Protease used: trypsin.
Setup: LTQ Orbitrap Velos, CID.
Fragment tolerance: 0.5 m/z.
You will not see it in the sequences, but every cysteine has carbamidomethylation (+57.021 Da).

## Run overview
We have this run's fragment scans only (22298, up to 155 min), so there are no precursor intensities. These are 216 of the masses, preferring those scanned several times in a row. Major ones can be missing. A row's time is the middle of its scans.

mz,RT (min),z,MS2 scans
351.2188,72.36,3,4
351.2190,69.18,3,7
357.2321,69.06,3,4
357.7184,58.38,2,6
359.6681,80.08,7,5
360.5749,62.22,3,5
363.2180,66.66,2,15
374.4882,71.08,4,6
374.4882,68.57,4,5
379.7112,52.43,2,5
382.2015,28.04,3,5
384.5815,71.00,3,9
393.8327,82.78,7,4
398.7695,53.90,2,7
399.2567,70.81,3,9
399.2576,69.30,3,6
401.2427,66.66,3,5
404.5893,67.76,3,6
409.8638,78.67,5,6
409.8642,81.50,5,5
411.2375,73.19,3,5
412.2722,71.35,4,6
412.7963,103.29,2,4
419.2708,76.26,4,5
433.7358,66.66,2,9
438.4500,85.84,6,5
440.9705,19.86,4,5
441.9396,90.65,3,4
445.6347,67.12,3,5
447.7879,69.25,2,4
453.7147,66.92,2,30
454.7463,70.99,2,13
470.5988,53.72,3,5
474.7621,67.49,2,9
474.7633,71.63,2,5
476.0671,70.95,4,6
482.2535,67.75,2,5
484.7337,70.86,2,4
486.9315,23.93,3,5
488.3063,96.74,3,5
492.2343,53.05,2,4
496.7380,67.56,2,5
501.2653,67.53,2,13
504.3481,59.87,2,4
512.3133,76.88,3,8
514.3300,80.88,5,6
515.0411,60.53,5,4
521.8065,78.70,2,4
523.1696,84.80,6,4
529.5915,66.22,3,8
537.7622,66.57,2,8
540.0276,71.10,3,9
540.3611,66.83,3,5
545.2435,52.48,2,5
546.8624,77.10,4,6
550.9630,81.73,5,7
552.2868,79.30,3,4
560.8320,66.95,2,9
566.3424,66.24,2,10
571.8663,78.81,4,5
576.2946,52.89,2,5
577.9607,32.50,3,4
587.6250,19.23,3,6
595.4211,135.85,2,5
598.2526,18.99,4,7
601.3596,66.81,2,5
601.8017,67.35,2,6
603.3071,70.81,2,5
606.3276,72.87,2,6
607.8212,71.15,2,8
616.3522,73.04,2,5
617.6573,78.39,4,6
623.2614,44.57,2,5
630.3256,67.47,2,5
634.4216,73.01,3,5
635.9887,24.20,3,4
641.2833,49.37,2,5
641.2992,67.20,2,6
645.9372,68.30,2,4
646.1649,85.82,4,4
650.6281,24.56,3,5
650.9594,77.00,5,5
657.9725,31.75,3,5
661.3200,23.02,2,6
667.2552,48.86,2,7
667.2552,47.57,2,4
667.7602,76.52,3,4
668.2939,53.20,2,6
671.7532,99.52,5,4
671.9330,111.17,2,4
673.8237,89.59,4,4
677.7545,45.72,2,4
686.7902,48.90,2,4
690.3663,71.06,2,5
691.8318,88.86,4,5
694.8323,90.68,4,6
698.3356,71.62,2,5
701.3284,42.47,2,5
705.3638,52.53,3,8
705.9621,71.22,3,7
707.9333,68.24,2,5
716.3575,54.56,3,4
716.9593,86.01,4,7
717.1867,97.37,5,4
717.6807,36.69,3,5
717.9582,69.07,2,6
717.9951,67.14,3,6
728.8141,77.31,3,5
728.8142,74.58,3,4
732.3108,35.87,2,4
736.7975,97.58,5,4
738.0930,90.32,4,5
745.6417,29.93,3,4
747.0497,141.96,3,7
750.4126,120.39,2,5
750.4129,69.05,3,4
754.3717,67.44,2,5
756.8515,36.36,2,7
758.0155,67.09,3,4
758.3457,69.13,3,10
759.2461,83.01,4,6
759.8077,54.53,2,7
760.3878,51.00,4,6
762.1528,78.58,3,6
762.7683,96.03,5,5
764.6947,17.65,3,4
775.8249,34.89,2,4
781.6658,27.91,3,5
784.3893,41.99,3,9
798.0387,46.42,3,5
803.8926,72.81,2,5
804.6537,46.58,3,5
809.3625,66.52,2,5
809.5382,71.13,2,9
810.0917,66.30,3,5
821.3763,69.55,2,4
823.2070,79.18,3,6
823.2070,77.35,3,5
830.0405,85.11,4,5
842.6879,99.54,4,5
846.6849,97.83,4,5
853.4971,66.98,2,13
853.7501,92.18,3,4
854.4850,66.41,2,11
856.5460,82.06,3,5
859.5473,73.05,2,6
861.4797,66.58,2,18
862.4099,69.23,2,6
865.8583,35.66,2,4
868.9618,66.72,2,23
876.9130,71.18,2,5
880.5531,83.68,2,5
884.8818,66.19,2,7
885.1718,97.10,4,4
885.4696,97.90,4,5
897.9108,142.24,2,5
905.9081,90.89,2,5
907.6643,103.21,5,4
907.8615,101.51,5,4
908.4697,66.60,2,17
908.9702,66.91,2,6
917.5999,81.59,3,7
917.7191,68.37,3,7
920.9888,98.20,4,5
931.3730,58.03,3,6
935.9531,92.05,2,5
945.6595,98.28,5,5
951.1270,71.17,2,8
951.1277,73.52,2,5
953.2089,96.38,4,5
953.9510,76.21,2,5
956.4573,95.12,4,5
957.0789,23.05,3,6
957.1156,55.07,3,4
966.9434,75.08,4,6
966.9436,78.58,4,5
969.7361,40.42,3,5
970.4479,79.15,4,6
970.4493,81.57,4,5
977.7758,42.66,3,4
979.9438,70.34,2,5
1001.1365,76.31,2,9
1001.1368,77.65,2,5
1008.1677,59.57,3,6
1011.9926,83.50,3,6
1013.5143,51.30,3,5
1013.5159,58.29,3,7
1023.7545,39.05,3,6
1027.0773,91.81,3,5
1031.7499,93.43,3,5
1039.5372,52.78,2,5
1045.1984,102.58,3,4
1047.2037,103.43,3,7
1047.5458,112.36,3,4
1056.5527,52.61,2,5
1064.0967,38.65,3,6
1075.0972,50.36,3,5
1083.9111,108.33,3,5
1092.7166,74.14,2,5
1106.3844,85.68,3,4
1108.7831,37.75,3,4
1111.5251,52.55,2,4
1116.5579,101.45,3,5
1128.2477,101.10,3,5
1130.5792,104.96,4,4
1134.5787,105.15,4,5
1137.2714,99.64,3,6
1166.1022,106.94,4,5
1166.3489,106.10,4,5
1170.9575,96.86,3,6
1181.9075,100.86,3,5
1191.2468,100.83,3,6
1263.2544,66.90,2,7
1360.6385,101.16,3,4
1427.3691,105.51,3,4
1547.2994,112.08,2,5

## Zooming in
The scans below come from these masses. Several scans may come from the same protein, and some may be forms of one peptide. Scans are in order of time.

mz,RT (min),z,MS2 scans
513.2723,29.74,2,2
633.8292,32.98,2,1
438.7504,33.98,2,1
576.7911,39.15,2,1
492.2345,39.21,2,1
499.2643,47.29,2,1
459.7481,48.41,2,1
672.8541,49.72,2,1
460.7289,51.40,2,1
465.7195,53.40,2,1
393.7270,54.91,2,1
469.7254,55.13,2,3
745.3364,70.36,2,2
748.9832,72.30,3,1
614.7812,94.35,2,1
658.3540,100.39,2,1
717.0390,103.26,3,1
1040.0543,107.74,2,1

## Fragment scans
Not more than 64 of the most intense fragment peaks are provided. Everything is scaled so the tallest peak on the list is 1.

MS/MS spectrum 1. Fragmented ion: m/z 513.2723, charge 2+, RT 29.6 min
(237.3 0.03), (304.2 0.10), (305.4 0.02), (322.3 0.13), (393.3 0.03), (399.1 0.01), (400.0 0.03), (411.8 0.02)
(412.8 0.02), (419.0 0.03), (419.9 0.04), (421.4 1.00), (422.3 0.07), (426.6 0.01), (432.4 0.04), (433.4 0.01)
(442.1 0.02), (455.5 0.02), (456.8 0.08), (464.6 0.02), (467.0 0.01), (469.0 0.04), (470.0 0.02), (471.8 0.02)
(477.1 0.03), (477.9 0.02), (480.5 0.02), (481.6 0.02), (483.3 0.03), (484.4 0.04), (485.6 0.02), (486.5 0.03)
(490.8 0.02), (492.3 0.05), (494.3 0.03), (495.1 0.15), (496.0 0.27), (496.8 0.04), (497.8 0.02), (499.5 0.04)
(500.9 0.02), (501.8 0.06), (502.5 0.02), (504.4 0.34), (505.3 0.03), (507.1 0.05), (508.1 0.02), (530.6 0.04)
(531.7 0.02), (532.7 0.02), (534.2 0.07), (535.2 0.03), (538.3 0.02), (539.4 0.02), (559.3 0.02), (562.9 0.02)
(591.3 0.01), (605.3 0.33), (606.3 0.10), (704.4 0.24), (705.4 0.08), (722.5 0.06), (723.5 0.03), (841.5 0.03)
Assignment: LAHVATEER
Match probability: 99%
Annotated peaks:
  304.2 y2 or b3-H2O
  322.3 b3
  393.3 a4
  421.4 b4 or y7++
  456.8 y8++
  492.3 b5
  504.4 p-H2O++
  534.2 y4
  535.2 y4 iso1
  605.3 y5
  606.3 y5 iso1
  704.4 y6
  705.4 y6 iso1
  722.5 b7
  723.5 b7 iso1
  841.5 y7

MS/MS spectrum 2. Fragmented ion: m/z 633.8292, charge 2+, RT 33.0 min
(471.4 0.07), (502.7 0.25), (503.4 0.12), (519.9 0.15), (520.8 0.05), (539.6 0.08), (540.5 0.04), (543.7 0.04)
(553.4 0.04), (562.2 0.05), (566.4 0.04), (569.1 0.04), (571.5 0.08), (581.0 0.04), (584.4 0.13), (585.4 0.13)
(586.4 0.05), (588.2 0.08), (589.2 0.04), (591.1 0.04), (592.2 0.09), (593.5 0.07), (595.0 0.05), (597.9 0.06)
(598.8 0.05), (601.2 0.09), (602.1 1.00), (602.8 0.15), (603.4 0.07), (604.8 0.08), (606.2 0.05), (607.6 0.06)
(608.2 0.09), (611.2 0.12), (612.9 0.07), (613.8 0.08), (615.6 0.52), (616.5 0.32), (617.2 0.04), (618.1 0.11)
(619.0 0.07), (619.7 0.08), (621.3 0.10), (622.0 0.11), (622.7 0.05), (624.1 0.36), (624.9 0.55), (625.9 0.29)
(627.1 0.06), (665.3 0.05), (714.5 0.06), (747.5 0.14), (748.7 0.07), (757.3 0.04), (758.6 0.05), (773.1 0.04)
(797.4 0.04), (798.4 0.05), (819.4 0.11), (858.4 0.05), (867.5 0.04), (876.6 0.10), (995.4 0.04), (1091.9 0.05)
Assignment: M(ox)DKEYLAKPR
Match probability: 99%
Annotated peaks:
  471.4 y4
  584.4 y5
  624.9 p-H2O++
  665.3 b5-H2O
  747.5 y6
  858.4 y7-H2O
  867.5 b7
  876.6 y7
  995.4 b8

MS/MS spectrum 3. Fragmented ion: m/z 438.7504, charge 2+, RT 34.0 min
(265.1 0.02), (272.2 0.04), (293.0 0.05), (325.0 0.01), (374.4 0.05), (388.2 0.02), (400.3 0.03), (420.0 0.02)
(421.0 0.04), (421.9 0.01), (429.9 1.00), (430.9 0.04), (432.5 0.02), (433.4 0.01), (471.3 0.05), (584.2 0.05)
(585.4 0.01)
Assignment: EYLAKPR
Match probability: 99%
Annotated peaks:
  265.1 a2
  272.2 y2
  293.0 b2
  374.4 y6++
  400.3 y3
  429.9 p-H2O++
  471.3 y4
  584.2 y5
  585.4 y5 iso1

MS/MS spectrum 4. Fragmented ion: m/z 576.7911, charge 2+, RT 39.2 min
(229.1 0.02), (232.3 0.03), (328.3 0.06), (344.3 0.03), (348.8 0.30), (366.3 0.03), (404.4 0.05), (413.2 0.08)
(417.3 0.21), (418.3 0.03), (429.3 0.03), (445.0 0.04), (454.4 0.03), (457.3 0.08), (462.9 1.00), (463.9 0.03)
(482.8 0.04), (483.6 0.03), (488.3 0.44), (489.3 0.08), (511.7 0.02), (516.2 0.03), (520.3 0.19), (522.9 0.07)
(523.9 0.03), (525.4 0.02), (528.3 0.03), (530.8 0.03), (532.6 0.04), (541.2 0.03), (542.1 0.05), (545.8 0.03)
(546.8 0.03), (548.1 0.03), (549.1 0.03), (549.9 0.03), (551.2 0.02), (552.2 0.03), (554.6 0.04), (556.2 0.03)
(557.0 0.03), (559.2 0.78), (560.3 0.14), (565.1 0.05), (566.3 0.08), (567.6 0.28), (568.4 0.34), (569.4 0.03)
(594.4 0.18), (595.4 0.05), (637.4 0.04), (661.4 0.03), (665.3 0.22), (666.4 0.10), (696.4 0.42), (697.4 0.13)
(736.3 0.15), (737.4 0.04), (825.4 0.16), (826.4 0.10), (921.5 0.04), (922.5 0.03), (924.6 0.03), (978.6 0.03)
Assignment: IDVEHAAGQGR
Match probability: 99%
Annotated peaks:
  229.1 b2
  232.3 y2
  328.3 b3
  348.8 y7++
  413.2 y8++
  417.3 y4
  418.3 y4 iso1
  429.3 a4
  457.3 b4
  462.9 y9++
  488.3 y5
  489.3 y5 iso1
  520.3 y10++
  559.2 y6
  560.3 y6 iso1
  566.3 a5
  567.6 p-H2O++
  594.4 b5
  595.4 b5 iso1
  665.3 b6
  666.4 b6 iso1
  696.4 y7
  697.4 y7 iso1
  736.3 b7
  737.4 b7 iso1
  825.4 y8
  826.4 y8 iso1
  921.5 b9
  922.5 b9 iso1
  924.6 y9
  978.6 b10

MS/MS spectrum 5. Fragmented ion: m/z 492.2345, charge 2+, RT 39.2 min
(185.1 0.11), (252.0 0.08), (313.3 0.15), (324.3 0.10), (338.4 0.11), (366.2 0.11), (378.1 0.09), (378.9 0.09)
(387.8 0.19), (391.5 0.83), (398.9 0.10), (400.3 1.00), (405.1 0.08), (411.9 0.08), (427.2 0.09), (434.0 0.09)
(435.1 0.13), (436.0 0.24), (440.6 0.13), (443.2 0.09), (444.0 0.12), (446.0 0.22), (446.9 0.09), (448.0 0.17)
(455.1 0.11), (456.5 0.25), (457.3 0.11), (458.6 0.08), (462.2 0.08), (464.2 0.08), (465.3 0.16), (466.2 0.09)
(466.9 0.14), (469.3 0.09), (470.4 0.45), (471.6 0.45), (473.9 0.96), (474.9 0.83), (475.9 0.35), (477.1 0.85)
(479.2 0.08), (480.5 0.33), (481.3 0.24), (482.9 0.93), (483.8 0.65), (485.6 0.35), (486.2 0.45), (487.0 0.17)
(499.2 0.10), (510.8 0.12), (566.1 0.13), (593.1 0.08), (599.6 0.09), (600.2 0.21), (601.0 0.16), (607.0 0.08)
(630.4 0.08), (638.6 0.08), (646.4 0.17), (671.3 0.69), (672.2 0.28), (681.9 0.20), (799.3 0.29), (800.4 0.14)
Assignment: LAQADM(ox)YR
Match probability: 99%
Annotated peaks:
  185.1 b2
  313.3 b3
  338.4 y2
  366.2 b4-H2O
  400.3 y6++
  482.9 p-H2O++
  499.2 b5
  600.2 y4
  646.4 b6
  671.3 y5
  672.2 y5 iso1
  799.3 y6
  800.4 y6 iso1

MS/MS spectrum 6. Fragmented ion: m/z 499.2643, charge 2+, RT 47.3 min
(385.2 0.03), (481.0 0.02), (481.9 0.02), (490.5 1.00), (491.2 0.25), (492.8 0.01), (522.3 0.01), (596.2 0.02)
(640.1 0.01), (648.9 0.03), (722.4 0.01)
Assignment: QFEAHPLR
Match probability: 90%
Annotated peaks:
  385.2 y3
  490.5 p-H2O++
  491.2 p-NH3++

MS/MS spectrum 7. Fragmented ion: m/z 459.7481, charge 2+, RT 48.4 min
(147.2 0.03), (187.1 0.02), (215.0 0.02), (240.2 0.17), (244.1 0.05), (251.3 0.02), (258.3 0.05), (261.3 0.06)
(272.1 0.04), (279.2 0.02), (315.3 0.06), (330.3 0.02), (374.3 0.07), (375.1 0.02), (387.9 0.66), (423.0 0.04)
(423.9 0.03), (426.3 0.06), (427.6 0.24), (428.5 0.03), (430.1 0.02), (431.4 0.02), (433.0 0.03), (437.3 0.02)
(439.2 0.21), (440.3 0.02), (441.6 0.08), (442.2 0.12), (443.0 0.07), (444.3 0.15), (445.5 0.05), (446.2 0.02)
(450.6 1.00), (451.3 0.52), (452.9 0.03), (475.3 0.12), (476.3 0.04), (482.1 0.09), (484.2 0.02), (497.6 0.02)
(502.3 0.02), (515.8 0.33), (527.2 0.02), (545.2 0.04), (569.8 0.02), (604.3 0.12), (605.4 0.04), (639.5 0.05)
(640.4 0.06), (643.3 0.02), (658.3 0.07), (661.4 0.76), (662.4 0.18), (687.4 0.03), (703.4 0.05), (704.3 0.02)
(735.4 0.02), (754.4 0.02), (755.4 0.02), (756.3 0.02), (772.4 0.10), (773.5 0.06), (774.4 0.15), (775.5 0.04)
Assignment: GSLGETLNK
Match probability: 99%
Annotated peaks:
  147.2 y1
  240.2 b3-H2O
  258.3 b3
  261.3 y2
  315.3 b4
  374.3 y3
  375.1 y3 iso1
  387.9 y7++
  444.3 b5
  450.6 p-H2O++
  475.3 y4
  476.3 y4 iso1
  527.2 b6-H2O
  545.2 b6
  604.3 y5
  605.4 y5 iso1
  640.4 b7-H2O
  643.3 y6-H2O
  658.3 b7
  661.4 y6
  662.4 y6 iso1
  754.4 b8-H2O
  755.4 b8-NH3
  772.4 b8
  773.5 b8 iso1
  774.4 y7
  775.5 y7 iso1

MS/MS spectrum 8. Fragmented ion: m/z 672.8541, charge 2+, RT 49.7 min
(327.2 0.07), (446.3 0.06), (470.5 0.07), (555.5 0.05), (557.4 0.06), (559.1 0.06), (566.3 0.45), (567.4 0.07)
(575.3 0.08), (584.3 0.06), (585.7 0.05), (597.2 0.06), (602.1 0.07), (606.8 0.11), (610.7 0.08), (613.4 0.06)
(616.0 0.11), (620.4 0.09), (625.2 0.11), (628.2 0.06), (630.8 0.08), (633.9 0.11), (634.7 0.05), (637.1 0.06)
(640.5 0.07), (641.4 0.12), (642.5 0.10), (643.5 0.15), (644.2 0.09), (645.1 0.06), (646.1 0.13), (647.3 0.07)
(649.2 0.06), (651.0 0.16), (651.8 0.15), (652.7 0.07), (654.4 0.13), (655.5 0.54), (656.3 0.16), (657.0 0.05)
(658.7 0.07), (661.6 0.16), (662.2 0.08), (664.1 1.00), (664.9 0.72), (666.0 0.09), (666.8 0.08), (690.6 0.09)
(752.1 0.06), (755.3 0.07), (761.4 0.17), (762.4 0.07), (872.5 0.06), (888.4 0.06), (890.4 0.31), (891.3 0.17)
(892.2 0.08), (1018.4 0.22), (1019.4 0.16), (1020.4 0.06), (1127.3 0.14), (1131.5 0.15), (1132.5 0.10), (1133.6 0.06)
Assignment: NVLKEGQ(deam)EVEAK
Match probability: 95%
Annotated peaks:
  327.2 b3
  446.3 y4
  566.3 b5-H2O or y10++
  575.3 y5
  584.3 b5
  613.4 a6
  616.0 y11++
  641.4 b6
  664.1 p-H2O++
  761.4 y7
  762.4 y7 iso1
  872.5 y8-H2O
  890.4 y8
  891.3 y8 iso1
  1018.4 y9
  1019.4 y9 iso1
  1127.3 b10
  1131.5 y10
  1132.5 y10 iso1

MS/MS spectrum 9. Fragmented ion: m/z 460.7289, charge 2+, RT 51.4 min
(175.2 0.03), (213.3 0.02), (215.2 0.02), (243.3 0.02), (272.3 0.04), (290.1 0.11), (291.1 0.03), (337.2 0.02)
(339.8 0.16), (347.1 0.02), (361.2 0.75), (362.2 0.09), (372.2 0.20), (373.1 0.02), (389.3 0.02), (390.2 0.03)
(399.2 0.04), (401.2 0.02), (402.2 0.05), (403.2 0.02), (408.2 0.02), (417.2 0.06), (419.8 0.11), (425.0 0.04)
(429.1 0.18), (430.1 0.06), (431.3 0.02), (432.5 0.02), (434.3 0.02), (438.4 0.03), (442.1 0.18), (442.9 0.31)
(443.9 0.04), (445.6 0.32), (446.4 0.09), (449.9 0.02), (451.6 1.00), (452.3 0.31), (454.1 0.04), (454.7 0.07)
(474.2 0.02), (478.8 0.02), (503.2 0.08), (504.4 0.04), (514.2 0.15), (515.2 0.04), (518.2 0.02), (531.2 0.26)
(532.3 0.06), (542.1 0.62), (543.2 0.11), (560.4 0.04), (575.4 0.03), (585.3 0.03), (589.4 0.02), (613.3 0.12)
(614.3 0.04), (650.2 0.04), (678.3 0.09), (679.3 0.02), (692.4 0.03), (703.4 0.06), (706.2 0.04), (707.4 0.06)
Assignment: EIM(ox)GLADR
Match probability: 90%
Annotated peaks:
  175.2 y1
  215.2 a2
  243.3 b2
  290.1 y2
  339.8 y6++
  361.2 y3
  372.2 b3-H2O
  373.1 b3-H2O iso1
  390.2 b3
  429.1 b4-H2O
  430.1 b4-H2O iso1
  451.6 p-H2O++
  474.2 y4
  514.2 y5-NH3
  515.2 y5-NH3 iso1
  531.2 y5
  542.1 b5-H2O
  543.2 b5-H2O iso1
  560.4 b5
  613.3 b6-H2O
  614.3 b6-H2O iso1
  678.3 y6
  679.3 y6 iso1

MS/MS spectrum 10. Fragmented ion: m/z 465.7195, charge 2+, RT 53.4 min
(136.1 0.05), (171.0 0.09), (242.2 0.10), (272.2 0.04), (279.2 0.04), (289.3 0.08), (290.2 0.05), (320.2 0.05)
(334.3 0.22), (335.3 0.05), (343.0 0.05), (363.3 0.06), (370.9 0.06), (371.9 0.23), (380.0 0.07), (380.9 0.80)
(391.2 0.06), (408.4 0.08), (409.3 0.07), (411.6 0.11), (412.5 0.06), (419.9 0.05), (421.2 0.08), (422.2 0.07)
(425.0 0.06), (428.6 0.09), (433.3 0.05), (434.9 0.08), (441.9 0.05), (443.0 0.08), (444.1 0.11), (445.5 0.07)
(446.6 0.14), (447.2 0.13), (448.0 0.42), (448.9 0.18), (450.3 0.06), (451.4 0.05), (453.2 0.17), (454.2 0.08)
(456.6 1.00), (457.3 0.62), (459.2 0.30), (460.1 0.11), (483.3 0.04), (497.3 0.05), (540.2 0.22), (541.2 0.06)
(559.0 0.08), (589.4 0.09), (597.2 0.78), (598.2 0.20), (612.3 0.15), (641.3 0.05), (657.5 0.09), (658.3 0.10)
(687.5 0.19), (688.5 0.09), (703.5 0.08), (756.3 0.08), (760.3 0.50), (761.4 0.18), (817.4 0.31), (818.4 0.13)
Assignment: LGYGSYDR
Match probability: 99%
Annotated peaks:
  136.1 imm. Y
  171.0 b2
  334.3 b3
  380.9 y6++
  391.2 b4
  453.2 y3
  456.6 p-H2O++
  540.2 y4
  541.2 y4 iso1
  597.2 y5
  598.2 y5 iso1
  641.3 b6
  756.3 b7
  760.3 y6
  761.4 y6 iso1
  817.4 y7
  818.4 y7 iso1

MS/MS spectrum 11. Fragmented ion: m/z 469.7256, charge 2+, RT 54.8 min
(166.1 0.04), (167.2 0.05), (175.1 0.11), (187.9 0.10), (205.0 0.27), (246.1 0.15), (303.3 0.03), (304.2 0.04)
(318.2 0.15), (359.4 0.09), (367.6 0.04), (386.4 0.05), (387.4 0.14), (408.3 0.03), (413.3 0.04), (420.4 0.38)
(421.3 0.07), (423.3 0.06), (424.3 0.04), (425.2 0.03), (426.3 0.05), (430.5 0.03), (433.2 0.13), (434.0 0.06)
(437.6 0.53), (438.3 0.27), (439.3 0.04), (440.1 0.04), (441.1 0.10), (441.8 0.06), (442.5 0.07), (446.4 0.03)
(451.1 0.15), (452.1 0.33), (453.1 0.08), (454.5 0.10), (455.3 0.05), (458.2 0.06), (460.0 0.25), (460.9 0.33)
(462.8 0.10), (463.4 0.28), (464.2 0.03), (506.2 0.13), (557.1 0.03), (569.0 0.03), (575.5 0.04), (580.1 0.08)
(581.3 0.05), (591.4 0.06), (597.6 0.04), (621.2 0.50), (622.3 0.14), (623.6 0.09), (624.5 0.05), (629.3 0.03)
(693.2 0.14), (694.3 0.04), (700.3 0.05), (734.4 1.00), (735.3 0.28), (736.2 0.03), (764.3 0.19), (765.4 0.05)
Assignment: GM(ox)LDM(ox)IAR
Match probability: 99%
Annotated peaks:
  175.1 y1
  205.0 b2
  246.1 y2
  318.2 b3
  367.6 y6++
  433.2 b4
  441.1 y7++
  460.9 p-H2O++
  506.2 y4
  580.1 b5
  621.2 y5
  622.3 y5 iso1
  693.2 b6
  694.3 b6 iso1
  734.4 y6
  735.3 y6 iso1
  764.3 b7
  765.4 b7 iso1

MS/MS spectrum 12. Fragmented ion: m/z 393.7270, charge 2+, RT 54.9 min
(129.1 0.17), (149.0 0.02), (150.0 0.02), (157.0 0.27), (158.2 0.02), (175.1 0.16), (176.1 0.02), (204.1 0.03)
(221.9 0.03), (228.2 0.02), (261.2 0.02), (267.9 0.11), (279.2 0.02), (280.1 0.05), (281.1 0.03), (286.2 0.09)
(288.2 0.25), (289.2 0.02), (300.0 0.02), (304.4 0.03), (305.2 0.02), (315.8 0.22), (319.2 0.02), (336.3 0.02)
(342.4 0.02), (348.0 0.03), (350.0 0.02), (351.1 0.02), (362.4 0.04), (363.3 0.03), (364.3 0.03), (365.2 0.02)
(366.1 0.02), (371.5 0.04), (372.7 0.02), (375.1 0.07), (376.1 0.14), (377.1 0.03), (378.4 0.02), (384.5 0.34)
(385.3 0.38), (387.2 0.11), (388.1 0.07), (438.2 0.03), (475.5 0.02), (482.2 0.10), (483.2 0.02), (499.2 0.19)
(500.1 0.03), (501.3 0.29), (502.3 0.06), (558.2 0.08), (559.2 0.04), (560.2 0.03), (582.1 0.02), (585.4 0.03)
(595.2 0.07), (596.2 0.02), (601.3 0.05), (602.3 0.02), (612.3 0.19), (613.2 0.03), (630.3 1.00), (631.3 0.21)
Assignment: GVENVIR
Match probability: 99%
Annotated peaks:
  129.1 a2
  157.0 b2
  175.1 y1
  267.9 b3-H2O
  286.2 b3
  288.2 y2
  315.8 y5++
  384.5 p-H2O++
  387.2 y3
  482.2 b5-NH3
  483.2 b5-NH3 iso1
  499.2 b5
  500.1 b5 iso1
  501.3 y4
  502.3 y4 iso1
  595.2 b6-NH3
  596.2 b6-NH3 iso1
  612.3 b6
  630.3 y5
  631.3 y5 iso1

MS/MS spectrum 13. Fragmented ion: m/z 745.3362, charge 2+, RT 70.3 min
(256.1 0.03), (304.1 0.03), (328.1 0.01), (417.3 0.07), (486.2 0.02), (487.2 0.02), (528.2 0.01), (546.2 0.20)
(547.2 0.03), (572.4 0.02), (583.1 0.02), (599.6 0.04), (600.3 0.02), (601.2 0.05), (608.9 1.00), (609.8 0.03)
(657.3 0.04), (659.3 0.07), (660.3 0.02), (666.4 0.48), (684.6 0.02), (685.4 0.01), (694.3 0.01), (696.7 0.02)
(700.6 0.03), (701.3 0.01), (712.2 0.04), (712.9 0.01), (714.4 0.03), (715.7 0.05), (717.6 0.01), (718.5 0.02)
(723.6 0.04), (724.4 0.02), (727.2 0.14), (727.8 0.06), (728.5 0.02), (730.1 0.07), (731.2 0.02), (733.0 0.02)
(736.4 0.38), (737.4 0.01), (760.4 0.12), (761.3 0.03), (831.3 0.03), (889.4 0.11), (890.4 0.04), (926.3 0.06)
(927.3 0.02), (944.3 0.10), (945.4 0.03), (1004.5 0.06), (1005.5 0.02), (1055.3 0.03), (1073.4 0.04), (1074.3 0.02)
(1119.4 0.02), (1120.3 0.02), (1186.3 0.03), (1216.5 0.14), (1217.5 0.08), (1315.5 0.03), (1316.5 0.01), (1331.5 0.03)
Assignment: GTDPDDETIELER
Match probability: 99%
Annotated peaks:
  256.1 b3-H2O
  304.1 y2
  417.3 y3
  486.2 b5
  546.2 y4
  547.2 y4 iso1
  583.1 b6-H2O
  601.2 b6
  608.9 y10++
  659.3 y5
  660.3 y5 iso1
  666.4 y11++
  712.2 b7-H2O
  730.1 b7
  731.2 b7 iso1
  736.4 p-H2O++
  760.4 y6
  761.3 y6 iso1
  831.3 b8
  889.4 y7
  890.4 y7 iso1
  926.3 b9-H2O
  944.3 b9
  945.4 b9 iso1
  1004.5 y8
  1005.5 y8 iso1
  1055.3 b10-H2O
  1073.4 b10
  1074.3 b10 iso1
  1119.4 y9
  1120.3 y9 iso1
  1186.3 b11
  1216.5 y10
  1217.5 y10 iso1
  1315.5 b12
  1316.5 b12 iso1
  1331.5 y11

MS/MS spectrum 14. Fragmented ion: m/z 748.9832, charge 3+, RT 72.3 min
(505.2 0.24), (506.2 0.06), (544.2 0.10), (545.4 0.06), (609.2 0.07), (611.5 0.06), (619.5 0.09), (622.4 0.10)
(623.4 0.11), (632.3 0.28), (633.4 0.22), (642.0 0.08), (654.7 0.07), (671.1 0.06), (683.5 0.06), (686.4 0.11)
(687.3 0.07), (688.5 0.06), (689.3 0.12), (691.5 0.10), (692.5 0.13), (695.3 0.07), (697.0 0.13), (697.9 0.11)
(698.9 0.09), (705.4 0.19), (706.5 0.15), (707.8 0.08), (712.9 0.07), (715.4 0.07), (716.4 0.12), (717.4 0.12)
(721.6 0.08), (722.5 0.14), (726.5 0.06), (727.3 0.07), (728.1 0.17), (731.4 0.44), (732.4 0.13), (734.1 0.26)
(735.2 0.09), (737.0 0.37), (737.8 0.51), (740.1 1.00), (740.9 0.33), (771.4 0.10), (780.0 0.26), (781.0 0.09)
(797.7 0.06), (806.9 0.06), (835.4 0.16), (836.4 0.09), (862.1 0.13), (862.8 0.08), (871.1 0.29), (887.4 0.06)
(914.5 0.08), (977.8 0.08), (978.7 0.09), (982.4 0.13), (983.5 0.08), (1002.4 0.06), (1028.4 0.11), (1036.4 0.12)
Assignment: SGHWANYADNM(ox)FTTQSENR
Match probability: 99%
Annotated peaks:
  505.2 y4
  506.2 y4 iso1
  622.4 y10++
  632.3 b11++
  715.4 y12++
  806.9 b14++
  835.4 y7
  836.4 y7 iso1
  871.1 b15++
  887.4 b8
  914.5 b16++
  982.4 y8
  983.5 y8 iso1
  1002.4 b9
  1036.4 b18++

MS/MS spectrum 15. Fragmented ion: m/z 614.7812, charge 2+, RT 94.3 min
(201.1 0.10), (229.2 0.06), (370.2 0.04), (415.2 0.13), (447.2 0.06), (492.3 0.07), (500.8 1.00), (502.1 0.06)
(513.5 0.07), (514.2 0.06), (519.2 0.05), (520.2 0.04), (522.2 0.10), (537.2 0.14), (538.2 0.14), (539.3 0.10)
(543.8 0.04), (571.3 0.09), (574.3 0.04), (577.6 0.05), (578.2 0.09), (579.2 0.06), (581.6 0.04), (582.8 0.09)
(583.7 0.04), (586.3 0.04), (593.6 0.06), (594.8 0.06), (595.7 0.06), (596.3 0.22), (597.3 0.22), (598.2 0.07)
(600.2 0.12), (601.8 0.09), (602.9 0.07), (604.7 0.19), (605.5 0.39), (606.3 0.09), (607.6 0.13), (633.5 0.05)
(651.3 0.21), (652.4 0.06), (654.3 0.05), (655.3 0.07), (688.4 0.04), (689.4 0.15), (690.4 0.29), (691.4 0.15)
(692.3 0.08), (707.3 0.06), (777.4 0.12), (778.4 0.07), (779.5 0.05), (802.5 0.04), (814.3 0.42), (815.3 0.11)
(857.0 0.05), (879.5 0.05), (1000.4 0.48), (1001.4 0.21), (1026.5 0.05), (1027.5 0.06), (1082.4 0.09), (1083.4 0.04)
Assignment: DIWYEDLM(ox)K
Match probability: 99%
Annotated peaks:
  201.1 a2
  229.2 b2
  415.2 b3
  500.8 y7++
  522.2 y4
  578.2 b4
  605.5 p-H2O++
  651.3 y5
  652.4 y5 iso1
  707.3 b5
  814.3 y6
  815.3 y6 iso1
  1000.4 y7
  1001.4 y7 iso1
  1082.4 b8
  1083.4 b8 iso1

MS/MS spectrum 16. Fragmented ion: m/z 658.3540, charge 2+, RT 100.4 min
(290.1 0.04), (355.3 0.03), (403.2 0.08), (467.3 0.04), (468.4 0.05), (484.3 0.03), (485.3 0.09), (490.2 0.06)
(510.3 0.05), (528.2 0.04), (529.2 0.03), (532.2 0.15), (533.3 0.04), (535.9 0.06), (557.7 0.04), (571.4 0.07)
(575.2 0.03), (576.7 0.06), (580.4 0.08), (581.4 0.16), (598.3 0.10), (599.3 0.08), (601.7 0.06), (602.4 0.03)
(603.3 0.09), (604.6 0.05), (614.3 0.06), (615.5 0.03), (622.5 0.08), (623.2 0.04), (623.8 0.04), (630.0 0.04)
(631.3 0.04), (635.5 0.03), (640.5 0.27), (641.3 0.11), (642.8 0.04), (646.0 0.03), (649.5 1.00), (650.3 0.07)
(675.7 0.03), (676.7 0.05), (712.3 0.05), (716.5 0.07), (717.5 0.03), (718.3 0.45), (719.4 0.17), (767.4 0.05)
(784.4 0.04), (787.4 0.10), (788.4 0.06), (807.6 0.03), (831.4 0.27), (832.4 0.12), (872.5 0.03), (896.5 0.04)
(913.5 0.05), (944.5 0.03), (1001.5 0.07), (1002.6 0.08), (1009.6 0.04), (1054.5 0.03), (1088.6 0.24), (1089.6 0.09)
Assignment: LNSGLLWELDR
Match probability: 99%
Annotated peaks:
  290.1 y2
  355.3 b4-NH3
  403.2 y3
  467.3 b5-H2O
  485.3 b5
  532.2 y4
  533.3 y4 iso1
  580.4 b6-H2O
  581.4 b6-NH3
  598.3 b6
  649.5 p-H2O++
  718.3 y5
  719.4 y5 iso1
  767.4 b7-NH3
  784.4 b7
  831.4 y6
  832.4 y6 iso1
  896.5 b8-NH3
  913.5 b8
  944.5 y7
  1001.5 y8
  1009.6 b9-NH3
  1088.6 y9
  1089.6 y9 iso1

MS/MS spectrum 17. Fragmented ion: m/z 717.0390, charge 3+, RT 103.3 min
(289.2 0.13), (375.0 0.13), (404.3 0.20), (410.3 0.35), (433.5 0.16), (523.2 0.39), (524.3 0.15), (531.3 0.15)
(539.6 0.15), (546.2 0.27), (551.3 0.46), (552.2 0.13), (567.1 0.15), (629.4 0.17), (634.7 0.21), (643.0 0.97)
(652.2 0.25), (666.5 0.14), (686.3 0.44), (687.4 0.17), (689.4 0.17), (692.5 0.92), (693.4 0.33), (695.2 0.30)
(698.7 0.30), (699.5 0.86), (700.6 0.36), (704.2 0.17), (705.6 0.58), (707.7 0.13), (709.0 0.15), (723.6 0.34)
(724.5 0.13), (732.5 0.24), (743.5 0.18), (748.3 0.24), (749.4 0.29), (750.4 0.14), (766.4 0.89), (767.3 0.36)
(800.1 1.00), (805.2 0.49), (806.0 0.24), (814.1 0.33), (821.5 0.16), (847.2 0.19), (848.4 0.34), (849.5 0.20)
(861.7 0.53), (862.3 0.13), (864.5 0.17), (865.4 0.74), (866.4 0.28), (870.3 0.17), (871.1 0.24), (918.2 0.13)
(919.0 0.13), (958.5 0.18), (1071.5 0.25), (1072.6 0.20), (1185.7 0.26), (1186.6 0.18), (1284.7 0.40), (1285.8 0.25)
Assignment: GPAALLYGGSAIGGVVNTFDNR
Match probability: 99%
Annotated peaks:
  289.2 y2
  404.3 y3
  410.3 b5
  523.2 b6
  524.3 b6 iso1
  551.3 y4
  552.2 y4 iso1
  643.0 b15++
  652.2 y5
  666.5 y13-H2O++
  686.3 b7
  687.4 b7 iso1
  692.5 b16++
  704.2 y14++
  732.5 y15++
  743.5 b8
  748.3 y6-H2O
  749.4 b17++ or y6-NH3
  766.4 y6
  767.3 y6 iso1
  800.1 b18++
  814.1 y16++
  848.4 y7-NH3
  849.5 y7-NH3 iso1
  864.5 b19-H2O++
  865.4 y7
  866.4 y7 iso1
  870.3 y17++
  958.5 b11
  1071.5 b12
  1072.6 b12 iso1
  1185.7 b14
  1186.6 b14 iso1
  1284.7 b15
  1285.8 b15 iso1

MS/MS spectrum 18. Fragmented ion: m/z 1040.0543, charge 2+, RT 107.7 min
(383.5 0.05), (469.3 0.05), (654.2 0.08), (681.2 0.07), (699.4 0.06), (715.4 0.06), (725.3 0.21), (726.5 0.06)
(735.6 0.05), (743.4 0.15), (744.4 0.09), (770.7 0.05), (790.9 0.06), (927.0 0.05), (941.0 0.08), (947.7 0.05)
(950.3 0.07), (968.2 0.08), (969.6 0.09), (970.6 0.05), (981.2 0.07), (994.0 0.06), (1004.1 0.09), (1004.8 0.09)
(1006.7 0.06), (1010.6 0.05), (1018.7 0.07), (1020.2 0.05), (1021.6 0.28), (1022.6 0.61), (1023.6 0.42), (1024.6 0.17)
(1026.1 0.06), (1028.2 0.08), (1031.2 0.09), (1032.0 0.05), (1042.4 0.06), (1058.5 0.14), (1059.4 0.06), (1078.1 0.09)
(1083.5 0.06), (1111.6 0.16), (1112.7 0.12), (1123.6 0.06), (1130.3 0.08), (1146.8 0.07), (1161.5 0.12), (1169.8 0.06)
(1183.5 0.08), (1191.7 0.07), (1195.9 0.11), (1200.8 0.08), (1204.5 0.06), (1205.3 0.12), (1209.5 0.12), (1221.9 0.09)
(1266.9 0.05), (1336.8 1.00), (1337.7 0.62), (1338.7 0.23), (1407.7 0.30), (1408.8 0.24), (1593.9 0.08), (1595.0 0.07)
Assignment: PTWTWAPQPEATALLGAIR
Match probability: 90%
Annotated peaks:
  654.2 b5-H2O
  715.4 a6
  725.3 b6-H2O
  726.5 b6-H2O iso1
  743.4 b6
  744.4 b6 iso1
  941.0 y17++
  950.3 b8-H2O
  968.2 b8
  1031.2 p-H2O++
  1111.6 y11
  1112.7 y11 iso1
  1336.8 y13
  1337.7 y13 iso1
  1407.7 y14
  1408.8 y14 iso1
  1593.9 y15
  1595.0 y15 iso1

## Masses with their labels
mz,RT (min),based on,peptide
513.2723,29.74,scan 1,LAHVATEER
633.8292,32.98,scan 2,M(ox)DKEYLAKPR
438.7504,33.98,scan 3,EYLAKPR
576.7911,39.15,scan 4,IDVEHAAGQGR
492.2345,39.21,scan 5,LAQADM(ox)YR
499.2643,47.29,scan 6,QFEAHPLR
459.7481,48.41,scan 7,GSLGETLNK
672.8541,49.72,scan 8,NVLKEGQ(deam)EVEAK
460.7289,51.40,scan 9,EIM(ox)GLADR
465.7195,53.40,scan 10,LGYGSYDR
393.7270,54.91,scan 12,GVENVIR
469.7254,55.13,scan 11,GM(ox)LDM(ox)IAR
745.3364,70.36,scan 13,GTDPDDETIELER
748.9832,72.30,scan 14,SGHWANYADNM(ox)FTTQSENR
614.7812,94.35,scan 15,DIWYEDLM(ox)K
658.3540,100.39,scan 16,LNSGLLWELDR
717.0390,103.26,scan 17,GPAALLYGGSAIGGVVNTFDNR
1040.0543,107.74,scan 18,PTWTWAPQPEATALLGAIR